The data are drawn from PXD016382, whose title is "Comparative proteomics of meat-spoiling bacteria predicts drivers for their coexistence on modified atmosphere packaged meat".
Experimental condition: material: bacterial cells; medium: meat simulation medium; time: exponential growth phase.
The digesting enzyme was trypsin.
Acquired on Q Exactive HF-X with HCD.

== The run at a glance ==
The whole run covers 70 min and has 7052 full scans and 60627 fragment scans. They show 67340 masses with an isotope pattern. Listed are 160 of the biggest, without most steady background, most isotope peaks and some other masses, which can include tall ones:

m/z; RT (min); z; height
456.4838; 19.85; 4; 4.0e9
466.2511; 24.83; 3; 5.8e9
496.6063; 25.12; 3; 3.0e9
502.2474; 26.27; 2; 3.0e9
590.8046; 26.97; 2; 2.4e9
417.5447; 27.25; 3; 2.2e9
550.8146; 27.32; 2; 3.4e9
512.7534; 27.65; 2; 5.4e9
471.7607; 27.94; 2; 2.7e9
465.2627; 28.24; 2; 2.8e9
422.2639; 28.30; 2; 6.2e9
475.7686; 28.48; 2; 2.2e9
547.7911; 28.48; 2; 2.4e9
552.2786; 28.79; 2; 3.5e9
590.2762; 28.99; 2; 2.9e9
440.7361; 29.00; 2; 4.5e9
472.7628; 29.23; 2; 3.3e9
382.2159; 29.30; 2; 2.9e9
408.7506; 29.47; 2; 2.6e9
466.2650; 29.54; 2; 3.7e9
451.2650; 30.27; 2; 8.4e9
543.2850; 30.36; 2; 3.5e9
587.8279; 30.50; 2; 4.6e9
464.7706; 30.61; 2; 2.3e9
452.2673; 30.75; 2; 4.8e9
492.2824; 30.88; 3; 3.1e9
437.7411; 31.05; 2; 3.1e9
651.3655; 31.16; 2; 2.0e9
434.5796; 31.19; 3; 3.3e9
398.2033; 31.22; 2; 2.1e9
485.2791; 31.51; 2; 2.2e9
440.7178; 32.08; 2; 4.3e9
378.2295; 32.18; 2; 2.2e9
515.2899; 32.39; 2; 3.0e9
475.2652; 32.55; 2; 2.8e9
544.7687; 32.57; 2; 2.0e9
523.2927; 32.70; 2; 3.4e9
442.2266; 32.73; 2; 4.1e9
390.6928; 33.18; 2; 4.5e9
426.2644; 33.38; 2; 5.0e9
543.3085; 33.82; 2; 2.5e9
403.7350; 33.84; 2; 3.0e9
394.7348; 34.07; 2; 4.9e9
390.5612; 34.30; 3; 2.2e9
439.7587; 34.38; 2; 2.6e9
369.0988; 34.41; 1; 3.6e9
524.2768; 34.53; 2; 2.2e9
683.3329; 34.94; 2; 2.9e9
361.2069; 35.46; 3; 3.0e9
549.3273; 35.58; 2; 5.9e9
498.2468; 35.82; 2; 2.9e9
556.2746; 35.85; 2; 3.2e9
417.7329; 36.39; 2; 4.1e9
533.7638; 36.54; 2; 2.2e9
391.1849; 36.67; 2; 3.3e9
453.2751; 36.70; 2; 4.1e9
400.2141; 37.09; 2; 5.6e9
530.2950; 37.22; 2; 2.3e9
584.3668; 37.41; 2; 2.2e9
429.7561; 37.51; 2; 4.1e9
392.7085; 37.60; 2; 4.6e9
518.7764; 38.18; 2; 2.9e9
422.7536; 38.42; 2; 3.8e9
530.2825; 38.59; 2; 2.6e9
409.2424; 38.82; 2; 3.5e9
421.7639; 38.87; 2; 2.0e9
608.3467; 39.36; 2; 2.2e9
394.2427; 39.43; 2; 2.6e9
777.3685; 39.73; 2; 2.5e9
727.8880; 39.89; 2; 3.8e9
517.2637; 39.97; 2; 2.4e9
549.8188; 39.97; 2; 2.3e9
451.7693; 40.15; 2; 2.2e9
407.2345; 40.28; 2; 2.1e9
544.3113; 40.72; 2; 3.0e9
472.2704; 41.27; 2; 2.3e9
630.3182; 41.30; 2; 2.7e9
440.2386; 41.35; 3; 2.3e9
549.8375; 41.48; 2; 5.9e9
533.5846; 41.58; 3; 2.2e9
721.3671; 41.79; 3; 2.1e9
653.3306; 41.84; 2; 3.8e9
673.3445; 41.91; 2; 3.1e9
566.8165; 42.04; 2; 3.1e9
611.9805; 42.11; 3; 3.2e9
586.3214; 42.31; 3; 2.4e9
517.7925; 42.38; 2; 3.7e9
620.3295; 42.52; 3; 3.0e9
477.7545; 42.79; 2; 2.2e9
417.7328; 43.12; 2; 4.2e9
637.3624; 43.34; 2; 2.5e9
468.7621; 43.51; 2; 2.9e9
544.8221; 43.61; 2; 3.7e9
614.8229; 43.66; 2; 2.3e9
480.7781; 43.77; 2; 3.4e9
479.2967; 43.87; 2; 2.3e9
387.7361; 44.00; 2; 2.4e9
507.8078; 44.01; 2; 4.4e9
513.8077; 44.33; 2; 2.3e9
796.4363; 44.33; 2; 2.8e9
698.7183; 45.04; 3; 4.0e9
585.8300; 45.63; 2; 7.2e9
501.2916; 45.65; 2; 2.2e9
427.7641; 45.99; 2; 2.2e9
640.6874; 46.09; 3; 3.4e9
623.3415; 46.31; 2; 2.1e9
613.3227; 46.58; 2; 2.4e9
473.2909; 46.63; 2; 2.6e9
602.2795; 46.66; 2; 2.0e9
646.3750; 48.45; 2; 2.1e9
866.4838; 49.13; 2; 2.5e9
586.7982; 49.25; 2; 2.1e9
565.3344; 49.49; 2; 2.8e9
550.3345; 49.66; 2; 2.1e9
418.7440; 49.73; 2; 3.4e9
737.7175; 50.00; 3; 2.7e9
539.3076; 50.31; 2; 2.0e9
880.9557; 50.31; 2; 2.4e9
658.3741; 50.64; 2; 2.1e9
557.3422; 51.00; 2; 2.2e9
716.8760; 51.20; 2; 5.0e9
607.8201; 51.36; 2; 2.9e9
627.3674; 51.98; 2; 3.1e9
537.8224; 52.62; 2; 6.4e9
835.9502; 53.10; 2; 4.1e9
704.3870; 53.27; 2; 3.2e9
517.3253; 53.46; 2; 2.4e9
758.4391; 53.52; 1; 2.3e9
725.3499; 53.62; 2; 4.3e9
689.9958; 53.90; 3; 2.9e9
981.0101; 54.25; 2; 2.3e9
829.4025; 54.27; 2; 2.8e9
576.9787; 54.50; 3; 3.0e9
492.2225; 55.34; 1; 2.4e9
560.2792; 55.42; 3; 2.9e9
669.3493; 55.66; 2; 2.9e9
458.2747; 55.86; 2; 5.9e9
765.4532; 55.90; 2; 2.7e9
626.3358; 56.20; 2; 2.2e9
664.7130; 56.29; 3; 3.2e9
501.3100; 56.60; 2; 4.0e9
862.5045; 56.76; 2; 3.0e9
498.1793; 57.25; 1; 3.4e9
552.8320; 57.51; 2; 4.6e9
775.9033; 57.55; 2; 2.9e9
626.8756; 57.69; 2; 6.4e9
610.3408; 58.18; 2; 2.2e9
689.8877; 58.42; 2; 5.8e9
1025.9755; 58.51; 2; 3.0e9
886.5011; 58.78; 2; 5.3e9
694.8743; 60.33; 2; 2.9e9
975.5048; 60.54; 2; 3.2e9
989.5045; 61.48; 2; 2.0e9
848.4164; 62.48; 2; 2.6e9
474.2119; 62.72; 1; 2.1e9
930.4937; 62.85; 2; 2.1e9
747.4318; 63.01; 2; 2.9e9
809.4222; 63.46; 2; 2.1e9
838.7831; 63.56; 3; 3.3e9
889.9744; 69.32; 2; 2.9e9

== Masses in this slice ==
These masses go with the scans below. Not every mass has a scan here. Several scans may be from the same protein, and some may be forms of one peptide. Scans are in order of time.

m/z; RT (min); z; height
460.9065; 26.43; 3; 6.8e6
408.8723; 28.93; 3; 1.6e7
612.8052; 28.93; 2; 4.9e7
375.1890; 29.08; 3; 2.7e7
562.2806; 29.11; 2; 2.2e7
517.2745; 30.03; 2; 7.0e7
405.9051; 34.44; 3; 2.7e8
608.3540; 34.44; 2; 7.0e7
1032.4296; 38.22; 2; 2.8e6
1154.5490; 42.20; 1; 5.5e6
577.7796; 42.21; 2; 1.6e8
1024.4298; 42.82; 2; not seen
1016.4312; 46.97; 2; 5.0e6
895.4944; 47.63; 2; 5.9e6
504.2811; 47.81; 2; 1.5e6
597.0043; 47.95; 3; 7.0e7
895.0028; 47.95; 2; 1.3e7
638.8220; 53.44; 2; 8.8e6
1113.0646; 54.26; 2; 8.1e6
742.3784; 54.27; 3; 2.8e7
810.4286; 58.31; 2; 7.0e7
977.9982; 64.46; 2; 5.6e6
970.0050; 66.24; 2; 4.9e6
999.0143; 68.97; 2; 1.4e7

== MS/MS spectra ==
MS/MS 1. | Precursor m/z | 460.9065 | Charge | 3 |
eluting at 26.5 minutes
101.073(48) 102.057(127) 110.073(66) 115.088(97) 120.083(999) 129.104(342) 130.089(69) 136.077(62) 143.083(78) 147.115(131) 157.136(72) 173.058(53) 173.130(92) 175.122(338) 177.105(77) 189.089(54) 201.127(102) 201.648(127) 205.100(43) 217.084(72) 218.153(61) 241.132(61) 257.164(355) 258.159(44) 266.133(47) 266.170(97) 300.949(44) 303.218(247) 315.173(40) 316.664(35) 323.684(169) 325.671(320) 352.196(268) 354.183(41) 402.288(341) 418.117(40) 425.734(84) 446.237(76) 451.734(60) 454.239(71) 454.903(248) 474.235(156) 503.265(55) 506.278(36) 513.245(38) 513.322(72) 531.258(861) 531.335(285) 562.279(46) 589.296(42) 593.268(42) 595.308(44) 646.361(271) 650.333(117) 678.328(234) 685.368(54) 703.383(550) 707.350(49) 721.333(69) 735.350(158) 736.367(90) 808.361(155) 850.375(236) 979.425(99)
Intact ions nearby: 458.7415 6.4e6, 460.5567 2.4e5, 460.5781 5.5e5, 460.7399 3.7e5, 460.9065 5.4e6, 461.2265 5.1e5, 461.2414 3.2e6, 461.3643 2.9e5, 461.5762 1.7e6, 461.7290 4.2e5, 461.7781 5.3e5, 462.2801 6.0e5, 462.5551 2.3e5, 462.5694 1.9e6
Interpreted peaks: 175.122 = y1 | 303.218 = y2 | 402.288 = y3 | 201.648 = y3 2+ | 531.335 = y4 | 266.170 = y4 2+ | 646.361 = y5 | 323.684 = y5 2+ | 703.383 = y6 | 352.196 = y6 2+ | 425.734 = y7 2+ | 454.239 = y8 2+ | 562.279 = y10 2+ | 258.159 = b2 | 474.235 = b4 | 531.258 = b5 | 266.133 = b5 2+ | 678.328 = b6 | 735.350 = b7 | 850.375 = b8 | 979.425 = b9 | 513.322 = y4-H2O | 257.164 = y4-H2O 2+ | 315.173 = y5-NH3 2+ | 685.368 = y6-H2O | 241.132 = b2-NH3 | 513.245 = b5-H2O | 503.265 = a5 | 650.333 = a6 | 454.903 = prec-H2O 3+ | 173.058 = internal GD | 177.105 = internal GF-CO | 189.089 = internal SE-CO | 205.100 = internal GF | 217.084 = internal SE | 102.057 = imm. E | 120.083 = imm. F
Assignment: TRSEGFGDEVKR (confident)
From: Glutamyl-tRNA(Gln) amidotransferase subunit A (gatA, A0AB35G2T6)

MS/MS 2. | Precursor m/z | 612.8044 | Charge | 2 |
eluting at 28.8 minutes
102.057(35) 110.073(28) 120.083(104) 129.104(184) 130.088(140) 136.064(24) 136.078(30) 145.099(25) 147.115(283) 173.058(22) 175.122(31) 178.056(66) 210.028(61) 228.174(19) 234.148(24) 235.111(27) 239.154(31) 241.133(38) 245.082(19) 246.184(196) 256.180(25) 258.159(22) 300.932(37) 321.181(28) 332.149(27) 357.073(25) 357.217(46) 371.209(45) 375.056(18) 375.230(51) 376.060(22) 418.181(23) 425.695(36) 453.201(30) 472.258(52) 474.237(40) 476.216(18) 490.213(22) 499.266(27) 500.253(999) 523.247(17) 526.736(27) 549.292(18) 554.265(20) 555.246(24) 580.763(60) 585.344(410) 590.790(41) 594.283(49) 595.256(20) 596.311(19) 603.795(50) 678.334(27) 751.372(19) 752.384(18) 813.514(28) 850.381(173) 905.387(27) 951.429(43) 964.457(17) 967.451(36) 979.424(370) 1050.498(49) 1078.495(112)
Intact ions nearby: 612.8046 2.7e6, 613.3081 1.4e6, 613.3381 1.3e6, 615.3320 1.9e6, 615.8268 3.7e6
Against scan 1, the neutral mass is about 156.10 Da lighter. Recurring here: that scan's b2, b4, b6, b8 and b9. Moved by the same mass: that scan's y2 to 147.115 (y1 here), y3 to 246.184 (y2 here), y4 to 375.230 (y3 here).
Interpreted peaks: 147.115 = y1 | 246.184 = y2 | 375.230 = y3 | 751.372 = y7 | 967.451 = y9 | 258.159 = b2 | 474.237 = b4 | 678.334 = b6 | 850.381 = b8 | 425.695 = b8 2+ | 979.424 = b9 | 490.213 = b9 2+ | 1078.495 = b10 | 129.104 = y1-H2O | 130.088 = y1-NH3 | 228.174 = y2-H2O | 357.217 = y3-H2O | 241.133 = b2-NH3 | 951.429 = a9 | 1050.498 = a10 | 603.795 = prec-H2O 2+ | 102.057 = imm. E | 120.083 = imm. F
Assignment: TRSEGFGDEVK (confident)
From: Glutamyl-tRNA(Gln) amidotransferase subunit A (gatA, A0AB35G2T6)

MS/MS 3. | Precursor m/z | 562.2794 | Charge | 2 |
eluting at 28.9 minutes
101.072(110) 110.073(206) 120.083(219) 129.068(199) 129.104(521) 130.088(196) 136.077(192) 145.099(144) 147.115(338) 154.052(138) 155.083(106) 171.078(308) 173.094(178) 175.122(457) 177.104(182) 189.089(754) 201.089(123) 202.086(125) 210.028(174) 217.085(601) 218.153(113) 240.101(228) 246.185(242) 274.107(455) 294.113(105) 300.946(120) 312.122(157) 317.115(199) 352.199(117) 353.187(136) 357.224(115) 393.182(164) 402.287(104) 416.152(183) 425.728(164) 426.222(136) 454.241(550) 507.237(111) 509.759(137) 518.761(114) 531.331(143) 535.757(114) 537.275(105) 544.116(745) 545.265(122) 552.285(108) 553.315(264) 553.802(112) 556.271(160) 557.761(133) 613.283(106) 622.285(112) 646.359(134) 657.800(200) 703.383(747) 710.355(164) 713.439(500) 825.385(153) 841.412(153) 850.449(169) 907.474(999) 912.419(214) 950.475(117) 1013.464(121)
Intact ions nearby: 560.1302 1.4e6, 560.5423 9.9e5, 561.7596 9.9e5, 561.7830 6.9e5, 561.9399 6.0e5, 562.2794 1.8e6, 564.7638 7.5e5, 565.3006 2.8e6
Against scan 1, this peptide measures about 257.15 Da lighter. Shared peaks include scan 1's y1, y3, y4, y5, y6, y7 2+ and y8 2+. Shifted by that mass: scan 1's b4 to 217.085 (b2 here), b5 to 274.107 (b3 here).
Interpreted peaks: 175.122 = y1 | 402.287 = y3 | 531.331 = y4 | 646.359 = y5 | 703.383 = y6 | 850.449 = y7 | 425.728 = y7 2+ | 907.474 = y8 | 454.241 = y8 2+ | 518.761 = y9 2+ | 217.085 = b2 | 274.107 = b3 | 509.759 = y9-H2O 2+ | 189.089 = a2 | 120.083 = imm. F
Assignment: SEGFGDEVKR (confident)
From: Glutamyl-tRNA(Gln) amidotransferase subunit A (gatA, A0AB35G2T6)

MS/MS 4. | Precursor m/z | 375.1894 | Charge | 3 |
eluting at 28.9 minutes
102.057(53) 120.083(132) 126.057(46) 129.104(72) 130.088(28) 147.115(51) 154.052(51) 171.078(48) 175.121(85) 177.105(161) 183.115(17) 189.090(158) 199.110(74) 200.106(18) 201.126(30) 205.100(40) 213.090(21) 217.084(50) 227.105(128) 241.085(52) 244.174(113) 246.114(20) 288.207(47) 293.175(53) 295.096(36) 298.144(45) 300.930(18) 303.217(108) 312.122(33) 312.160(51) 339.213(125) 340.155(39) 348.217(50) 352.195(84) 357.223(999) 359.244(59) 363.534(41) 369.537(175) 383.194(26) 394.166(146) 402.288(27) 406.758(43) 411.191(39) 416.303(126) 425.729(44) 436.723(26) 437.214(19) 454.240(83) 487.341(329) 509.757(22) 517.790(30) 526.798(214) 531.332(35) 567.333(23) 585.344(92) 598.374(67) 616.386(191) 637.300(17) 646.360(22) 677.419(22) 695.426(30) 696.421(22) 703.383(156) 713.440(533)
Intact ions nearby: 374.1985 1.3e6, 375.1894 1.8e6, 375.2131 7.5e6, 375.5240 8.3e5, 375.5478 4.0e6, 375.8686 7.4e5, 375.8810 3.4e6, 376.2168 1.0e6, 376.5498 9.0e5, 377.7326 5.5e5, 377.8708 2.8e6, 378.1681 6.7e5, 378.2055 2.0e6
Same neutral mass as scan 3, in a different charge state and at about the same time. Shared peaks include scan 3's b2, y1, y3, y4, y5, y6, y7 2+ and y8 2+.
Interpreted peaks: 175.121 = y1 | 303.217 = y2 | 402.288 = y3 | 531.332 = y4 | 646.360 = y5 | 703.383 = y6 | 352.195 = y6 2+ | 425.729 = y7 2+ | 454.240 = y8 2+ | 217.084 = b2 | 509.757 = y9-H2O 2+ | 189.090 = a2 | 246.114 = a3 | 102.057 = imm. E | 120.083 = imm. F
Assignment: SEGFGDEVKR (confident)
From: Glutamyl-tRNA(Gln) amidotransferase subunit A (gatA, A0AB35G2T6)

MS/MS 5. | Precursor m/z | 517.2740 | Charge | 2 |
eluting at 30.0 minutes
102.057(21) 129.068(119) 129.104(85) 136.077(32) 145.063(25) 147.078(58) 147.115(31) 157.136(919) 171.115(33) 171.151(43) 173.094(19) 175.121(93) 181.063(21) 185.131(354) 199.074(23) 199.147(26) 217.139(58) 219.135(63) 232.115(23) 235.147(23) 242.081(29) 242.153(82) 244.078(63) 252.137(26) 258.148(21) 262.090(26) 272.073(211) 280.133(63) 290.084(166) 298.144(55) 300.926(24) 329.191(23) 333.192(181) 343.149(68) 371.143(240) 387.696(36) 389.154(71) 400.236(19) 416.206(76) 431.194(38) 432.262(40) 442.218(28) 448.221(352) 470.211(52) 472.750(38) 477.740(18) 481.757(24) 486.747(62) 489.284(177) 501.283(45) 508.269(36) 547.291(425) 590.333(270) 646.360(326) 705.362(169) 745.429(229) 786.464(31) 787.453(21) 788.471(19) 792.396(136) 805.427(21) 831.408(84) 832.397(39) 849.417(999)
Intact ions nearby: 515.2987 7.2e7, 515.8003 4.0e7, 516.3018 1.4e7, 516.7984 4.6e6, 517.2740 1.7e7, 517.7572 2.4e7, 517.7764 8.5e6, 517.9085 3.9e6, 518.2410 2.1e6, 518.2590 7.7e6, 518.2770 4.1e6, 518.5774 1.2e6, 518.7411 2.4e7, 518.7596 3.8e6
Interpreted peaks: 175.121 = y1 | 432.262 = y4 | 489.284 = y5 | 590.333 = y6 | 705.362 = y7 | 792.396 = y8 | 849.417 = y9 | 481.757 = y10 2+ | 185.131 = b2 | 242.153 = b3 | 387.696 = y8-H2O 2+ | 831.408 = y9-H2O | 832.397 = y9-NH3 | 416.206 = y9-H2O 2+ | 472.750 = y10-H2O 2+ | 157.136 = a2 | 508.269 = prec-H2O 2+ | 145.063 = internal GS | 171.115 = internal LG | 258.148 = internal LGS
Assignment: ALGSDTGGSIR (confident)
From: Glutamyl-tRNA(Gln) amidotransferase subunit A (gatA, A0AB35G2T6)

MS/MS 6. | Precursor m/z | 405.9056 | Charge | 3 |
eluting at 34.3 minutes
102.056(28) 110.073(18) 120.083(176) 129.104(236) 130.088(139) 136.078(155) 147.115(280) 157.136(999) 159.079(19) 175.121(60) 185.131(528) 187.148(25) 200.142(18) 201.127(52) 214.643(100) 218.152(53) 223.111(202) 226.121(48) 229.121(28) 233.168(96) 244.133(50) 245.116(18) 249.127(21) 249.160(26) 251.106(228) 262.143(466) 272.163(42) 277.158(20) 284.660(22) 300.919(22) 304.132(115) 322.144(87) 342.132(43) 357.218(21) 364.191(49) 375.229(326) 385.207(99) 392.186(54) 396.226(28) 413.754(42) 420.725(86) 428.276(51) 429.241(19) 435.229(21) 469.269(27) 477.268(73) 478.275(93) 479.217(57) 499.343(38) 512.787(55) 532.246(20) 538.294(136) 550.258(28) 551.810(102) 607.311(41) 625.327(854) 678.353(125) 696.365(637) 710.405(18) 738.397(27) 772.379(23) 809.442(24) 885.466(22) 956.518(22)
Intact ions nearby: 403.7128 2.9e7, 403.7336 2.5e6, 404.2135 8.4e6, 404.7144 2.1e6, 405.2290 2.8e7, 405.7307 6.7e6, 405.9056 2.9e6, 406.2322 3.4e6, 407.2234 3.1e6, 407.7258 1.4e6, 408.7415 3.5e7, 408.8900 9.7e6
Interpreted peaks: 147.115 = y1 | 218.152 = y2 | 413.754 = y7 2+ | 478.275 = y8 2+ | 551.810 = y9 2+ | 885.466 = b7 | 129.104 = y1-H2O | 130.088 = y1-NH3 | 200.142 = y2-H2O | 201.127 = y2-NH3 | 469.269 = y8-H2O 2+ | 233.168 = a2 | 102.056 = imm. E | 120.083 = imm. F
Assignment: LFEQRPNIAK (fairly confident)
From: Glutamyl-tRNA(Gln) amidotransferase subunit A (gatA, A0AB35G2T6)

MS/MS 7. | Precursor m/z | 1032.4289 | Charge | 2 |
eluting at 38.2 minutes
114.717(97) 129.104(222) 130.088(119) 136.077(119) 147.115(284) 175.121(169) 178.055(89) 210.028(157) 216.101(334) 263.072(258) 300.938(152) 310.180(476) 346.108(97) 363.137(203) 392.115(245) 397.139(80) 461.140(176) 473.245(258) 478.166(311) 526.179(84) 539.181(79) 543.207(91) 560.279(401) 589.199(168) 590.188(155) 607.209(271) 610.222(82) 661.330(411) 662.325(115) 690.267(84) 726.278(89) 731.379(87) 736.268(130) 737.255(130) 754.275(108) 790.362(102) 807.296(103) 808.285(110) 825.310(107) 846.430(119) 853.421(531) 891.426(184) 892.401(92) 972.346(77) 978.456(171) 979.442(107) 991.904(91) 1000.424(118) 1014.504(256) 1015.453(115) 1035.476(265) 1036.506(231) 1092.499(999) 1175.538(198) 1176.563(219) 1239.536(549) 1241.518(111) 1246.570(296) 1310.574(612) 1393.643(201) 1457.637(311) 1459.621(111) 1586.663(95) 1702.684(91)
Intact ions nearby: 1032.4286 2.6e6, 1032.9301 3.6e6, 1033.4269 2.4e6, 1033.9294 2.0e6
Interpreted peaks: 147.115 = y1 | 310.180 = y2 | 473.245 = y3 | 560.279 = y4 | 661.330 = y5 | 790.362 = y6 | 891.426 = y7 | 978.456 = y8 | 1035.476 = y9 | 1092.499 = y10 | 1239.536 = y11 | 1310.574 = y12 | 1457.637 = y13 | 216.101 = b2 | 363.137 = b3 | 478.166 = b4 | 607.209 = b5 | 754.275 = b6 | 825.310 = b7 | 972.346 = b8 | 129.104 = y1-H2O | 130.088 = y1-NH3 | 1175.538 = y11-CH4SO | 1246.570 = y12-CH4SO | 1393.643 = y13-CH4SO | 346.108 = b3-NH3 | 461.140 = b4-NH3 | 543.207 = b5-CH4SO | 589.199 = b5-H2O | 590.188 = b5-NH3 | 736.268 = b6-H2O | 737.255 = b6-NH3 | 808.285 = b7-NH3 | 1000.424 = prec-CH4SO 2+ | 263.072 = internal M[Oxidation]D | 392.115 = internal M[Oxidation]DE | 136.077 = imm. Y
Assignment: TNM[Oxidation]DEFAM[Oxidation]GGSTETSYYK (confident)
From: Glutamyl-tRNA(Gln) amidotransferase subunit A (gatA, A0AB35G2T6)

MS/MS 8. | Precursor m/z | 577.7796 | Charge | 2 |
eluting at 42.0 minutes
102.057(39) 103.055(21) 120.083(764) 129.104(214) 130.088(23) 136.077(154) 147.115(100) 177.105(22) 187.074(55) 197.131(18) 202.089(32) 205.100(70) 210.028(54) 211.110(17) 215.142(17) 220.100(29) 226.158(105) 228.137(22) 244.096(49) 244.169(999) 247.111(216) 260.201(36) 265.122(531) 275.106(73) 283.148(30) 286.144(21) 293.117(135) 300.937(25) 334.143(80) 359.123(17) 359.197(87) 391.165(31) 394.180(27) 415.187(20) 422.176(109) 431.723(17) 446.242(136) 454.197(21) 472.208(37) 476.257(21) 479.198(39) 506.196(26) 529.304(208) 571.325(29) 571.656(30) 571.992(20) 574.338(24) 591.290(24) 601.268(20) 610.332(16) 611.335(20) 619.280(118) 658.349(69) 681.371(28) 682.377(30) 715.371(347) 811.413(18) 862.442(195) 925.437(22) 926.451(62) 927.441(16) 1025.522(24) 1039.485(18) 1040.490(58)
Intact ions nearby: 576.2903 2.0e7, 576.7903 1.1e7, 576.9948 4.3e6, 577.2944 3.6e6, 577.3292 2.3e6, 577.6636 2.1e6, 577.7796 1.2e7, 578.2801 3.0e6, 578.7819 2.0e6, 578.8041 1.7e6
Interpreted peaks: 147.115 = y1 | 244.169 = y2 | 359.197 = y3 | 529.304 = y5 | 658.349 = y6 | 715.371 = y7 | 862.442 = y8 | 431.723 = y8 2+ | 293.117 = b2 | 129.104 = y1-H2O | 130.088 = y1-NH3 | 226.158 = y2-H2O | 275.106 = b2-H2O | 422.176 = b3-H2O | 479.198 = b4-H2O | 102.057 = a1 | 265.122 = a2 | 177.105 = internal FG-CO | 187.074 = internal GE | 205.100 = internal FG | 244.096 = internal GEG | 286.144 = internal GID | 334.143 = internal FGE | 391.165 = internal FGEG | 415.187 = internal EGID | 120.083 = imm. F | 136.077 = imm. Y
Assignment: EYFGEGIDPK (confident)
From: Glutamyl-tRNA(Gln) amidotransferase subunit A (gatA, A0AB35G2T6)

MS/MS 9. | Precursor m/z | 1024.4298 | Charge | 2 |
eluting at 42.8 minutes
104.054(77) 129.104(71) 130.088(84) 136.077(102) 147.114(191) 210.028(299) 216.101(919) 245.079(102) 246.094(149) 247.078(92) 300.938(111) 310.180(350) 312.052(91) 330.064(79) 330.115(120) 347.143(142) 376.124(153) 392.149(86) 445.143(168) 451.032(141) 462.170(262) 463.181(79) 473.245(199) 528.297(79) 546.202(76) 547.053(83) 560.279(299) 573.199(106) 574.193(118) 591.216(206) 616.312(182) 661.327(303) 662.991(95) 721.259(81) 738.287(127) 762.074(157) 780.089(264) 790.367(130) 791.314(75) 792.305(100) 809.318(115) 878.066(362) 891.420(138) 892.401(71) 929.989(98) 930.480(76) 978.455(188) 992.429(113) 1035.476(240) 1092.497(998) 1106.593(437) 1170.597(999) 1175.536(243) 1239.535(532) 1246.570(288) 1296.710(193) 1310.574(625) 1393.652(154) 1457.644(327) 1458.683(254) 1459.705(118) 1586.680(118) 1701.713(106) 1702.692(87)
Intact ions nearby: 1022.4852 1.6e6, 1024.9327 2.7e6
Compared with scan 7, this peptide measures about 16.00 Da lighter. Shared peaks include scan 7's y6, y7, y8, y9, y10, y11, y12 and y13. Moved by the same mass: scan 7's b3 to 347.143, b4 to 462.170, b5 to 591.216, b6 to 738.287, b7 to 809.318.
Interpreted peaks: 147.114 = y1 | 310.180 = y2 | 473.245 = y3 | 560.279 = y4 | 661.327 = y5 | 790.367 = y6 | 891.420 = y7 | 978.455 = y8 | 1035.476 = y9 | 1092.497 = y10 | 1239.535 = y11 | 1310.574 = y12 | 1457.644 = y13 | 1586.680 = y14 | 1701.713 = y15 | 216.101 = b2 | 347.143 = b3 | 462.170 = b4 | 591.216 = b5 | 738.287 = b6 | 809.318 = b7 | 129.104 = y1-H2O | 130.088 = y1-NH3 | 1175.536 = y11-CH4SO | 1246.570 = y12-CH4SO | 1393.652 = y13-CH4SO | 330.115 = b3-NH3 | 445.143 = b4-NH3 | 573.199 = b5-H2O | 574.193 = b5-NH3 | 721.259 = b6-NH3 | 791.314 = b7-H2O | 992.429 = prec-CH4SO 2+ | 245.079 = internal DE | 246.094 = internal NM | 247.078 = internal MD | 376.124 = internal MDE | 392.149 = internal DEF | 104.054 = imm. M | 136.077 = imm. Y
Assignment: TNMDEFAM[Oxidation]GGSTETSYYK (confident)
From: Glutamyl-tRNA(Gln) amidotransferase subunit A (gatA, A0AB35G2T6)

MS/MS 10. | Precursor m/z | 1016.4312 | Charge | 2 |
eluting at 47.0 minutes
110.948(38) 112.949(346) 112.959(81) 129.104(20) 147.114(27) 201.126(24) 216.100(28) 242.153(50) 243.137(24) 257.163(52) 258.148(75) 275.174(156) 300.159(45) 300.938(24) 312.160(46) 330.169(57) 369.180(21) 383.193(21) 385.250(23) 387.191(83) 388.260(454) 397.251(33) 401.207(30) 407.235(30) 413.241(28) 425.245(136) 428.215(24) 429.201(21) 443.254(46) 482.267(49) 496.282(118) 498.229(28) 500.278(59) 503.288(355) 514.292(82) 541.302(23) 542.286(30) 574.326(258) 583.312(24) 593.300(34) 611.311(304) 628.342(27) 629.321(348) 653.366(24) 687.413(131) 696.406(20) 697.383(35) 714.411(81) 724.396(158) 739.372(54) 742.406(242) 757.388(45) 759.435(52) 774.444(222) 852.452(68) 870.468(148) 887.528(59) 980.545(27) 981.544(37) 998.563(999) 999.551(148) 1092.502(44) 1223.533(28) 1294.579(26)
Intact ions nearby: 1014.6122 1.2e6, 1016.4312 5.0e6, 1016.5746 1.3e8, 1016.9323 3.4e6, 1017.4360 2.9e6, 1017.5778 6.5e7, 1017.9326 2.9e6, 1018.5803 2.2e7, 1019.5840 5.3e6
Relative to scan 9, the neutral mass is about 16.00 Da lighter. Recurring here: scan 9's b2, y1 and y10. Shifted by that mass: that scan's y11 to 1223.533, y12 to 1294.579.
Interpreted peaks: 147.114 = y1 | 1092.502 = y10 | 1223.533 = y11 | 1294.579 = y12 | 216.100 = b2 | 129.104 = y1-H2O
Assignment: TNMDEFAMGGSTETSYYK (fairly confident)
From: Glutamyl-tRNA(Gln) amidotransferase subunit A (gatA, A0AB35G2T6)

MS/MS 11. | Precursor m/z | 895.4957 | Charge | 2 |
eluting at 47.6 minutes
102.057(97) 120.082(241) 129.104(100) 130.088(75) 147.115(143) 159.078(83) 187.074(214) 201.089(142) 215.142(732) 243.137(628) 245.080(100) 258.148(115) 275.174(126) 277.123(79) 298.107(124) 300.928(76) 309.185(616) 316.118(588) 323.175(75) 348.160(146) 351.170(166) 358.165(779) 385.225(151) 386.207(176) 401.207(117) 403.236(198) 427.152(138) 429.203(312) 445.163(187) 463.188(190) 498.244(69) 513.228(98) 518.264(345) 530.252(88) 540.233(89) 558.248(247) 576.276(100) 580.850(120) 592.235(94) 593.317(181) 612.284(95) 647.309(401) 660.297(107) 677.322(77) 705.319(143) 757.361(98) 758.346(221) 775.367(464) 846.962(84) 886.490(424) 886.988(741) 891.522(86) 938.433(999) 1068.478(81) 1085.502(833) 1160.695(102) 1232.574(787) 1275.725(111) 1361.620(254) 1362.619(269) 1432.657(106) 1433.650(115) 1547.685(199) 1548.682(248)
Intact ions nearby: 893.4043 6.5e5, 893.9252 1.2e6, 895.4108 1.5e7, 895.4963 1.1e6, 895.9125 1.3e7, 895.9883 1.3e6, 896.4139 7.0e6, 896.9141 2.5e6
Interpreted peaks: no ion series assigned
Assignment: no peptide assigned

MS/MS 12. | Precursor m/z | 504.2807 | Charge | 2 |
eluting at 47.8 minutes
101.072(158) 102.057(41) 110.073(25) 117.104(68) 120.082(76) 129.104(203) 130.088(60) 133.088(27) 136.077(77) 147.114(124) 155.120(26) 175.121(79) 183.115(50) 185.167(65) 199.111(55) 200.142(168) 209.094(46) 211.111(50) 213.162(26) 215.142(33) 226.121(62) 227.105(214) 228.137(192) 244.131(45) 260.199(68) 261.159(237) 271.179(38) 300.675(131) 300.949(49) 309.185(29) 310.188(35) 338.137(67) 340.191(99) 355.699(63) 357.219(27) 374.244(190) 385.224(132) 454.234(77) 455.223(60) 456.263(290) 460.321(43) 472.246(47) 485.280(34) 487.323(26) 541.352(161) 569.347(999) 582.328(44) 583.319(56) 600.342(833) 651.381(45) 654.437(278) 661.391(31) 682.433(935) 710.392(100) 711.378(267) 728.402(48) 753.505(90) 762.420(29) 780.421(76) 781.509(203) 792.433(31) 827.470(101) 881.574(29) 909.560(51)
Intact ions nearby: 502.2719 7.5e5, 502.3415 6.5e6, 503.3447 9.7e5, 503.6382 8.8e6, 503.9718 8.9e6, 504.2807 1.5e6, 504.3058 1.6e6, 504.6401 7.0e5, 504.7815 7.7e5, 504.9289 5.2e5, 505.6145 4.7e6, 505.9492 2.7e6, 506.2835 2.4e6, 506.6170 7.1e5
Interpreted peaks: 147.114 = y1 | 260.199 = y2 | 651.381 = y5 | 780.421 = y6 | 228.137 = b2 | 129.104 = y1-H2O | 130.088 = y1-NH3 | 211.111 = b2-NH3 | 200.142 = a2 | 102.057 = imm. E | 136.077 = imm. Y
Assignment: NLEDLYIK (fairly confident)
From: Glutamyl-tRNA(Gln) amidotransferase subunit A (gatA, A0AB35G2T6)
Likely co-fragmented peptide: RLDALIVQPELNK, charge 3, m/z 503.64; its peaks: 261.159 = y2 | 374.244 = y3 | 385.224 = b3 | 456.263 = b4 | 569.347 = b5 | 600.342 = y5 | 682.433 = b6 | 728.402 = y6 | 827.470 = y7 | 909.560 = b8

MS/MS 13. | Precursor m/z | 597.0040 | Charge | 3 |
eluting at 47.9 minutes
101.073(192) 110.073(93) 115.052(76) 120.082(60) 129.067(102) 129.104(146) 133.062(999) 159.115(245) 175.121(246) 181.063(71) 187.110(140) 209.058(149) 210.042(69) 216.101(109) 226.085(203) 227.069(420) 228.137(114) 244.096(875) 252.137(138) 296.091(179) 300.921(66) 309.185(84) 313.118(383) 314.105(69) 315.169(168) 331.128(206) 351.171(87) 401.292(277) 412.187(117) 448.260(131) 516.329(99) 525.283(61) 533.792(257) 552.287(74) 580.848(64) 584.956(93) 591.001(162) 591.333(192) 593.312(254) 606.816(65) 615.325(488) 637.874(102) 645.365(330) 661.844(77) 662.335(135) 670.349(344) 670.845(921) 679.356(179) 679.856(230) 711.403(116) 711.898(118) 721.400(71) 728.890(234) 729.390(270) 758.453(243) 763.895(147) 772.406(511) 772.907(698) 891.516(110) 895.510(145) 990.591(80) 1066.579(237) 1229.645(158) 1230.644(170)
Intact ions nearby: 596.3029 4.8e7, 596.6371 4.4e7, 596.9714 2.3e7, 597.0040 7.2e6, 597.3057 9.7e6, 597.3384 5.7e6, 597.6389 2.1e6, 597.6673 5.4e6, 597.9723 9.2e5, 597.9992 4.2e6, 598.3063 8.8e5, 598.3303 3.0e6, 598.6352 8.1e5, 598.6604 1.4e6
Interpreted peaks: 175.121 = y1 | 593.312 = y5 | 721.400 = y6 | 891.516 = y8 | 990.591 = y9 | 580.848 = y11 2+ | 637.874 = y12 2+ | 711.403 = y13 2+ | 351.171 = b4-NH3 | 101.073 = a1 | 591.001 = prec-H2O 3+ | 591.333 = prec-NH3 3+ | 120.082 = imm. F
Assignment: QPAAFNGIVGLKPTYGR (fairly confident)
From: Glutamyl-tRNA(Gln) amidotransferase subunit A (gatA, A0AB35G2T6)
Likely co-fragmented peptide: DQSVQYGNHIEDLIR, charge 3, m/z 596.30; its peaks: 244.096 = b2 | 331.128 = b3 | 401.292 = y3 | 645.365 = y5 | 758.453 = y6 | 895.510 = y7 | 1066.579 = y9 | 1229.645 = y10

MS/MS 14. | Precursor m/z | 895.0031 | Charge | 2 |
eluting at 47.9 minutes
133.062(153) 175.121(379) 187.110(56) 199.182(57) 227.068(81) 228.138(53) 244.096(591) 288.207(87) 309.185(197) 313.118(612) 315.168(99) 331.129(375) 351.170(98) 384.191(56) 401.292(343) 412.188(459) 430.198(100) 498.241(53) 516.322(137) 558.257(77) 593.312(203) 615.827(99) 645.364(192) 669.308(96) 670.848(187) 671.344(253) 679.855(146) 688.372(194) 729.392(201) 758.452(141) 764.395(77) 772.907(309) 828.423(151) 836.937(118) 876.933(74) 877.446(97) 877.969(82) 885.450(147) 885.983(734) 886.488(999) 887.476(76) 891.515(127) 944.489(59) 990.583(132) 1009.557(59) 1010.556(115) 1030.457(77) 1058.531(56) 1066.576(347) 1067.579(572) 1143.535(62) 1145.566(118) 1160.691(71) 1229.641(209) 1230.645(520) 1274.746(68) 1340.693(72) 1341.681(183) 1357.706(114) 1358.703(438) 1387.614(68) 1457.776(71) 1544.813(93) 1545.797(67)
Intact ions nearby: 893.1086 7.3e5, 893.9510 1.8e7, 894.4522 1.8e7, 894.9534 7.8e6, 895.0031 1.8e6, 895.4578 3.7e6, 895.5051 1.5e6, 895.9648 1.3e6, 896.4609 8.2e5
The same neutral mass as scan 13, in a different charge state and at about the same time. Recurring here: scan 13's y1, y5, y8 and y9.
Interpreted peaks: 175.121 = y1 | 593.312 = y5 | 891.515 = y8 | 990.583 = y9 | 1160.691 = y11 | 1274.746 = y12 | 351.170 = b4-NH3 | 498.241 = b5-NH3 | 669.308 = b7-NH3 | 886.488 = prec-NH3 2+
Assignment: QPAAFNGIVGLKPTYGR (fairly confident)
From: Glutamyl-tRNA(Gln) amidotransferase subunit A (gatA, A0AB35G2T6)
Likely co-fragmented peptide: DQSVQYGNHIEDLIR, charge 2, m/z 893.95; its peaks: 244.096 = b2 | 288.207 = y2 | 331.129 = b3 | 401.292 = y3 | 430.198 = b4 | 516.322 = y4 | 558.257 = b5 | 645.364 = y5 | 758.452 = y6 | 1009.557 = y8 | 1066.576 = y9 | 1229.641 = y10 | 1357.706 = y11

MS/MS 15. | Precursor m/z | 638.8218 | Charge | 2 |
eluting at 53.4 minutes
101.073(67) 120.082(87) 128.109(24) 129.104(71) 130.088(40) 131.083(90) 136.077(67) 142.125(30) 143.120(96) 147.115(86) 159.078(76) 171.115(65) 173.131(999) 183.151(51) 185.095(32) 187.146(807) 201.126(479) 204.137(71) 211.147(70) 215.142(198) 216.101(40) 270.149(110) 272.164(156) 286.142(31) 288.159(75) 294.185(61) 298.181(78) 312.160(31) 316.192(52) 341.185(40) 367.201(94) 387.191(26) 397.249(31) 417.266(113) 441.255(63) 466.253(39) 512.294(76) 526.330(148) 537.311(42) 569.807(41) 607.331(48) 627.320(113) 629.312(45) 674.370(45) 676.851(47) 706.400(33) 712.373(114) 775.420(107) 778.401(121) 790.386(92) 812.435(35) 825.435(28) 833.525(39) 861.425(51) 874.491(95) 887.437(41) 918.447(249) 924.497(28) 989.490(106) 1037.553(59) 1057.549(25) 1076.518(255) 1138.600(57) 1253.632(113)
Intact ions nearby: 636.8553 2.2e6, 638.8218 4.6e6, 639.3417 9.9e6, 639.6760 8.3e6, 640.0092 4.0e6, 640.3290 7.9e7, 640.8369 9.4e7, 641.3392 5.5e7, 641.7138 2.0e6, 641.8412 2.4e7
Interpreted peaks: 147.115 = y1 | 294.185 = y2 | 441.255 = y3 | 512.294 = y4 | 627.320 = y5 | 790.386 = y6 | 861.425 = y7 | 918.447 = y8 | 989.490 = y9 | 1076.518 = y10 | 201.126 = b2 | 288.159 = b3 | 129.104 = y1-H2O | 130.088 = y1-NH3 | 270.149 = b3-H2O | 341.185 = b4-H2O | 173.131 = a2 | 131.083 = internal SA-CO | 159.078 = internal SA | 216.101 = internal SAG | 272.164 = internal LSA | 120.082 = imm. F | 136.077 = imm. Y
Assignment: SLSAGAYDAFFK (confident)
From: Glutamyl-tRNA(Gln) amidotransferase subunit A (gatA, A0AB35G2T6)

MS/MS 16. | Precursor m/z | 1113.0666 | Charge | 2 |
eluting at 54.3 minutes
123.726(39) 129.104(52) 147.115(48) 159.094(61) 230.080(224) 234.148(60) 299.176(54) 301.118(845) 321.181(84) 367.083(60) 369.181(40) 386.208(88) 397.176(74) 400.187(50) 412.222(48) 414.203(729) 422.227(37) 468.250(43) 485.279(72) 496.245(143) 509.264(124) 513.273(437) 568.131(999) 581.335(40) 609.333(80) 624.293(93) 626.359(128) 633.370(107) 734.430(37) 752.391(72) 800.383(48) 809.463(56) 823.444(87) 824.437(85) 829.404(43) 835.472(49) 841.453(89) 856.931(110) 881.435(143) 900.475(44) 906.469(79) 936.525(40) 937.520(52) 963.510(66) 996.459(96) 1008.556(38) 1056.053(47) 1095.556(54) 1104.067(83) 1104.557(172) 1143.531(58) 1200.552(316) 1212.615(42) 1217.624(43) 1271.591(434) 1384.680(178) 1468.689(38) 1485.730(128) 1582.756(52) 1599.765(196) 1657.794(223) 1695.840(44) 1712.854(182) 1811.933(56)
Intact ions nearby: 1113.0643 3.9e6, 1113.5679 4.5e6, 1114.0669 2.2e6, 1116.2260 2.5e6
Interpreted peaks: 147.115 = y1 | 234.148 = y2 | 321.181 = y3 | 422.227 = y4 | 509.264 = y5 | 624.293 = y6 | 752.391 = y7 | 881.435 = y8 | 996.459 = y9 | 1143.531 = y10 | 1200.552 = y11 | 1271.591 = y12 | 1384.680 = y13 | 1485.730 = y14 | 1599.765 = y15 | 800.383 = y15 2+ | 1712.854 = y16 | 856.931 = y16 2+ | 1811.933 = y17 | 906.469 = y17 2+ | 230.080 = b2 | 301.118 = b3 | 414.203 = b4 | 513.273 = b5 | 626.359 = b6 | 841.453 = b8 | 129.104 = y1-H2O | 1468.689 = y14-NH3 | 1582.756 = y15-NH3 | 1695.840 = y16-NH3 | 397.176 = b4-NH3 | 496.245 = b5-NH3 | 609.333 = b6-NH3 | 823.444 = b8-H2O | 936.525 = b9-H2O | 1008.556 = b10-NH3 | 386.208 = a4 | 485.279 = a5 | 1104.067 = prec-H2O 2+ | 1104.557 = prec-NH3 2+ | 299.176 = internal NAL
Assignment: DNALVLNTIAGFDEKDSTSSK (confident)
From: Glutamyl-tRNA(Gln) amidotransferase subunit A (gatA, A0AB35G2T6)

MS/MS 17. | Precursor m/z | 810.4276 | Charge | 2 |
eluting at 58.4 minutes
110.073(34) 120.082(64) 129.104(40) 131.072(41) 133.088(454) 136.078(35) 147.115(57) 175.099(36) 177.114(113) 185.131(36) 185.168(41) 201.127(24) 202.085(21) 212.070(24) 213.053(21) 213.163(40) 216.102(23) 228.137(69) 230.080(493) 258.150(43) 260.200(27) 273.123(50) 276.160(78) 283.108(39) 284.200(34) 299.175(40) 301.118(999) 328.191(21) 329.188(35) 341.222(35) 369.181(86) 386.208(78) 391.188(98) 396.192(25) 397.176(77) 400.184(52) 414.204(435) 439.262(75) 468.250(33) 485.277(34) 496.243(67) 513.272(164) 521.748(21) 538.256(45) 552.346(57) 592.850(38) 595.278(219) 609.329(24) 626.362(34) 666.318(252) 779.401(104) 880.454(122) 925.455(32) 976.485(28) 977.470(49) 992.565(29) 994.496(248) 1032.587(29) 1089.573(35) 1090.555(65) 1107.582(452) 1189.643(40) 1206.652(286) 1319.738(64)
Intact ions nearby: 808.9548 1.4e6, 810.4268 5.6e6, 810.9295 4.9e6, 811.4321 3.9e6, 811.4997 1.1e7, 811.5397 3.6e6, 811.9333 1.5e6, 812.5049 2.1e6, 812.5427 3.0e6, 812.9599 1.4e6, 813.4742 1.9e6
Against scan 16, this peptide measures about 605.28 Da lighter. Recurring here: that scan's b2, b3, b4, b5, b6 and y1. Shifted by that mass: scan 16's y8 to 276.160 (y2 here), y9 to 391.188 (y3 here), y10 to 538.256 (y4 here), y11 to 595.278 (y5 here), y12 to 666.318 (y6 here).
Interpreted peaks: 147.115 = y1 | 276.160 = y2 | 391.188 = y3 | 538.256 = y4 | 595.278 = y5 | 666.318 = y6 | 779.401 = y7 | 880.454 = y8 | 994.496 = y9 | 1107.582 = y10 | 1206.652 = y11 | 1319.738 = y12 | 230.080 = b2 | 301.118 = b3 | 414.204 = b4 | 513.272 = b5 | 626.362 = b6 | 129.104 = y1-H2O | 258.150 = y2-H2O | 976.485 = y9-H2O | 977.470 = y9-NH3 | 1089.573 = y10-H2O | 1090.555 = y10-NH3 | 212.070 = b2-H2O | 213.053 = b2-NH3 | 283.108 = b3-H2O | 396.192 = b4-H2O | 397.176 = b4-NH3 | 496.243 = b5-NH3 | 609.329 = b6-NH3 | 202.085 = a2 | 273.123 = a3 | 386.208 = a4 | 485.277 = a5 | 185.131 = internal AL | 185.168 = internal LV-CO | 213.163 = internal LV | 216.102 = internal NT | 228.137 = internal LN | 284.200 = internal ALV | 299.175 = internal NAL | 329.188 = internal LNT | 120.082 = imm. F
Assignment: DNALVLNTIAGFDEK (confident)
From: Glutamyl-tRNA(Gln) amidotransferase subunit A (gatA, A0AB35G2T6)

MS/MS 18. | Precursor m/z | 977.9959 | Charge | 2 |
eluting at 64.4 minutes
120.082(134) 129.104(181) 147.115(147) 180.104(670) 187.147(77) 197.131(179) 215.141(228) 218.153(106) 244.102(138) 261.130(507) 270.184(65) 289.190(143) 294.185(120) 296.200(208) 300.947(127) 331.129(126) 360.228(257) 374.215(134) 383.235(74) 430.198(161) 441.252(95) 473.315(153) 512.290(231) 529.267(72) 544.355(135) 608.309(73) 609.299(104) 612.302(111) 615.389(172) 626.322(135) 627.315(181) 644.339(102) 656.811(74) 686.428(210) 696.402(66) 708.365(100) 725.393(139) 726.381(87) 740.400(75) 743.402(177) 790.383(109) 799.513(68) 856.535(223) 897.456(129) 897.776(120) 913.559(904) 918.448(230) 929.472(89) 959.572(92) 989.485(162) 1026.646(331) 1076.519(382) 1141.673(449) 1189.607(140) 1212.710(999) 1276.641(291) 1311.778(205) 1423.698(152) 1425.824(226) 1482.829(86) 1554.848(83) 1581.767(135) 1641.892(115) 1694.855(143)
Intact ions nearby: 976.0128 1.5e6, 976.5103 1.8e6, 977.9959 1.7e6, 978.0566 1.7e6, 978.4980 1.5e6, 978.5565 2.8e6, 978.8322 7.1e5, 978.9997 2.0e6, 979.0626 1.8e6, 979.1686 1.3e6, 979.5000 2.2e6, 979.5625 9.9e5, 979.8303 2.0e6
Against scan 15, the neutral mass is about 678.35 Da heavier. Shared peaks include scan 15's y2, y3, y4, y5, y6, y8, y9 and y10.
Interpreted peaks: 147.115 = y1 | 294.185 = y2 | 441.252 = y3 | 512.290 = y4 | 627.315 = y5 | 790.383 = y6 | 918.448 = y8 | 989.485 = y9 | 1076.519 = y10 | 1189.607 = y11 | 1276.641 = y12 | 1423.698 = y13 | 1581.767 = y15 | 1694.855 = y16 | 261.130 = b2 | 374.215 = b3 | 129.104 = y1-H2O | 609.299 = y5-H2O | 197.131 = b2-CH4SO | 120.082 = imm. F
Assignment: IM[Oxidation]LGTFSLSAGAYDAFFK (confident)
From: Glutamyl-tRNA(Gln) amidotransferase subunit A (gatA, A0AB35G2T6)
Likely co-fragmented peptide: LTVSENVADLGGLAAALAAAK, charge 2, m/z 978.06; its peaks: 215.141 = b2 | 218.153 = y2 | 289.190 = y3 | 360.228 = y4 | 473.315 = y5 | 544.355 = y6 | 615.389 = y7 | 686.428 = y8 | 743.402 = b7 | 799.513 = y9 | 856.535 = y10 | 913.559 = y11 | 929.472 = b9 | 1026.646 = y12 | 1141.673 = y13 | 1212.710 = y14 | 1311.778 = y15 | 1425.824 = y16 | 1641.892 = y18

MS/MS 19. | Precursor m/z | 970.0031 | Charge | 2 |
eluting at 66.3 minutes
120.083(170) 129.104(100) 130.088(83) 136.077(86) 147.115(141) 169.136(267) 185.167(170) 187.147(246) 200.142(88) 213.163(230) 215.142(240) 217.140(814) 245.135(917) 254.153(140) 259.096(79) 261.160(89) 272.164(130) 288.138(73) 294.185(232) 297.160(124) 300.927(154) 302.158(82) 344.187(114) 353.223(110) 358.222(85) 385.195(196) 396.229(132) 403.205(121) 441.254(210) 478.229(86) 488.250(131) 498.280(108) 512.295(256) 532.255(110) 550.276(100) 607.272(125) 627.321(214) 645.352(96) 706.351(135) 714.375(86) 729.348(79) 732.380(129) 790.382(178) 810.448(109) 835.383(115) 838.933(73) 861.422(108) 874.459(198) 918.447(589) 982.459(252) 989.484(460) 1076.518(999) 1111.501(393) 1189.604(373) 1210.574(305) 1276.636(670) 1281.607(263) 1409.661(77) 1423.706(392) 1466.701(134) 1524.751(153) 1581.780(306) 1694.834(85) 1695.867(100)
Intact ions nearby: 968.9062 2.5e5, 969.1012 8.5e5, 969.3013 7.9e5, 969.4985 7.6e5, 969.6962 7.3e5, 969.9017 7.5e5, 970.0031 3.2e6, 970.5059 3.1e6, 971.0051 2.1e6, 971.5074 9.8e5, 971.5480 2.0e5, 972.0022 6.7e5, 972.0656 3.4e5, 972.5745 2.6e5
Relative to scan 18, the neutral mass is about 15.99 Da lighter. The peaks in common include scan 18's y6, y8, y9, y10, y11, y12, y13 and y15. Moved by the same mass: that scan's b3 to 358.222.
Interpreted peaks: 147.115 = y1 | 294.185 = y2 | 441.254 = y3 | 512.295 = y4 | 627.321 = y5 | 790.382 = y6 | 861.422 = y7 | 918.447 = y8 | 989.484 = y9 | 1076.518 = y10 | 1189.604 = y11 | 1276.636 = y12 | 1423.706 = y13 | 1524.751 = y14 | 1581.780 = y15 | 245.135 = b2 | 358.222 = b3 | 129.104 = y1-H2O | 130.088 = y1-NH3 | 838.933 = y16-H2O 2+ | 498.280 = b5-H2O | 645.352 = b6-H2O | 732.380 = b7-H2O | 217.140 = a2 | 254.153 = internal LGT-H2O | 272.164 = internal LGT | 302.158 = internal MLG | 403.205 = internal MLGT | 120.083 = imm. F | 136.077 = imm. Y
Assignment: IMLGTFSLSAGAYDAFFK (confident)
From: Glutamyl-tRNA(Gln) amidotransferase subunit A (gatA, A0AB35G2T6)
Likely co-fragmented peptide: TLEEGQAVEFEVETSDR, charge 2, m/z 969.96; its peaks: 215.142 = b2 | 344.187 = b3 | 478.229 = y4 | 607.272 = y5 | 729.348 = b7 | 982.459 = y8 | 1111.501 = y9 | 1210.574 = y10 | 1281.607 = y11 | 1466.701 = y13

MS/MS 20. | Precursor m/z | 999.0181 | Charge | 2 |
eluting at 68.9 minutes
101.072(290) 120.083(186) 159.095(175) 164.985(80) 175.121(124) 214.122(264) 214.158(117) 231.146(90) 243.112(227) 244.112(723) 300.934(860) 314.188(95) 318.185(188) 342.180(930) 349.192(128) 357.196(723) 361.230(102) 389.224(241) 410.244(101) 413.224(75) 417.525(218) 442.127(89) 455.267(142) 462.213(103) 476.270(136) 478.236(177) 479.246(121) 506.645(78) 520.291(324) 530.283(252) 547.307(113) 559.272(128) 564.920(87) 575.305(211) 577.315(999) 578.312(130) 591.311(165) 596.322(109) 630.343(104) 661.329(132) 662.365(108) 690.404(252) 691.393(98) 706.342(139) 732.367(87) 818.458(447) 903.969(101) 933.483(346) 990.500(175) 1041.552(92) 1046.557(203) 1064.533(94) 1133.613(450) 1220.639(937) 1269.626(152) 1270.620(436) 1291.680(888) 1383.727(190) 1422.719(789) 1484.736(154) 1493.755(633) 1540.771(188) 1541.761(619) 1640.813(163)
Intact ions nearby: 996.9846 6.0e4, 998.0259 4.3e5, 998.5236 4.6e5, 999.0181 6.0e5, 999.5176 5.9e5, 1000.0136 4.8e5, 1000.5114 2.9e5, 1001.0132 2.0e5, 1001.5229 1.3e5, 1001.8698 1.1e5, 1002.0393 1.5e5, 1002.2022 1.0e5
Interpreted peaks: 175.121 = y1 | 520.291 = y4 | 577.315 = y5 | 690.404 = y6 | 818.458 = y7 | 933.483 = y8 | 1046.557 = y9 | 1133.613 = y10 | 1220.639 = y11 | 1291.680 = y12 | 1422.719 = y13 | 1493.755 = y14 | 1640.813 = y15 | 244.112 = b2 | 357.196 = b3 | 575.305 = b5 | 706.342 = b6 | 1064.533 = b10 | 547.307 = a5 | 990.500 = prec-NH3 2+ | 318.185 = internal GLF | 389.224 = internal GLFA | 101.072 = imm. Q | 120.083 = imm. F | 159.095 = imm. W
Assignment: WGLFAMASSLDQIGPFTR (confident)
From: Glutamyl-tRNA(Gln) amidotransferase subunit A (gatA, A0AB35G2T6)

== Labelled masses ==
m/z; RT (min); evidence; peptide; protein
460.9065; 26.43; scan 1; TRSEGFGDEVKR; gatA
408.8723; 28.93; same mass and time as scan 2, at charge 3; TRSEGFGDEVK; gatA
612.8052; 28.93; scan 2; TRSEGFGDEVK; gatA
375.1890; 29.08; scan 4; SEGFGDEVKR; gatA
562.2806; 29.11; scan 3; SEGFGDEVKR; gatA
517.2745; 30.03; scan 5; ALGSDTGGSIR; gatA
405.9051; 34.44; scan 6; LFEQRPNIAK; gatA
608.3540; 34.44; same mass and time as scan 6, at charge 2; LFEQRPNIAK; gatA
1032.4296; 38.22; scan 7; TNM[Oxidation]DEFAM[Oxidation]GGSTETSYYK; gatA
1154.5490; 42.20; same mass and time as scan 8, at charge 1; EYFGEGIDPK; gatA
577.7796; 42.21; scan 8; EYFGEGIDPK; gatA
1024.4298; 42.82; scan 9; TNMDEFAM[Oxidation]GGSTETSYYK; gatA
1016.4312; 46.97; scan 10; TNMDEFAMGGSTETSYYK; gatA
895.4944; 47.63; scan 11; unknown; -
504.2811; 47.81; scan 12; NLEDLYIK; gatA
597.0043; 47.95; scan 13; QPAAFNGIVGLKPTYGR; gatA
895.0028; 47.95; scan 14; QPAAFNGIVGLKPTYGR; gatA
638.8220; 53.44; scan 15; SLSAGAYDAFFK; gatA
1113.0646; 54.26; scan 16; DNALVLNTIAGFDEKDSTSSK; gatA
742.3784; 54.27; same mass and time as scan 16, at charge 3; DNALVLNTIAGFDEKDSTSSK; gatA
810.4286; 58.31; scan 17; DNALVLNTIAGFDEK; gatA
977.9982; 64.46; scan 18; IM[Oxidation]LGTFSLSAGAYDAFFK; gatA
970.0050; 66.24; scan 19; IMLGTFSLSAGAYDAFFK; gatA
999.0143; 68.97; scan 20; WGLFAMASSLDQIGPFTR; gatA

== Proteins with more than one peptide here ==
- Scans 1, 2, 3, 4, 5, 6, 7, 8, 9, 10, 12, 13, 14, 15, 16, 17, 18, 19 and 20: 14 peptides of Glutamyl-tRNA(Gln) amidotransferase subunit A (gatA, A0AB35G2T6). These scans cover residues 121-138, 169-196, 200-217, 221-241, 265-274, 337-356, 358-375 and 477-486 of its 488 residues.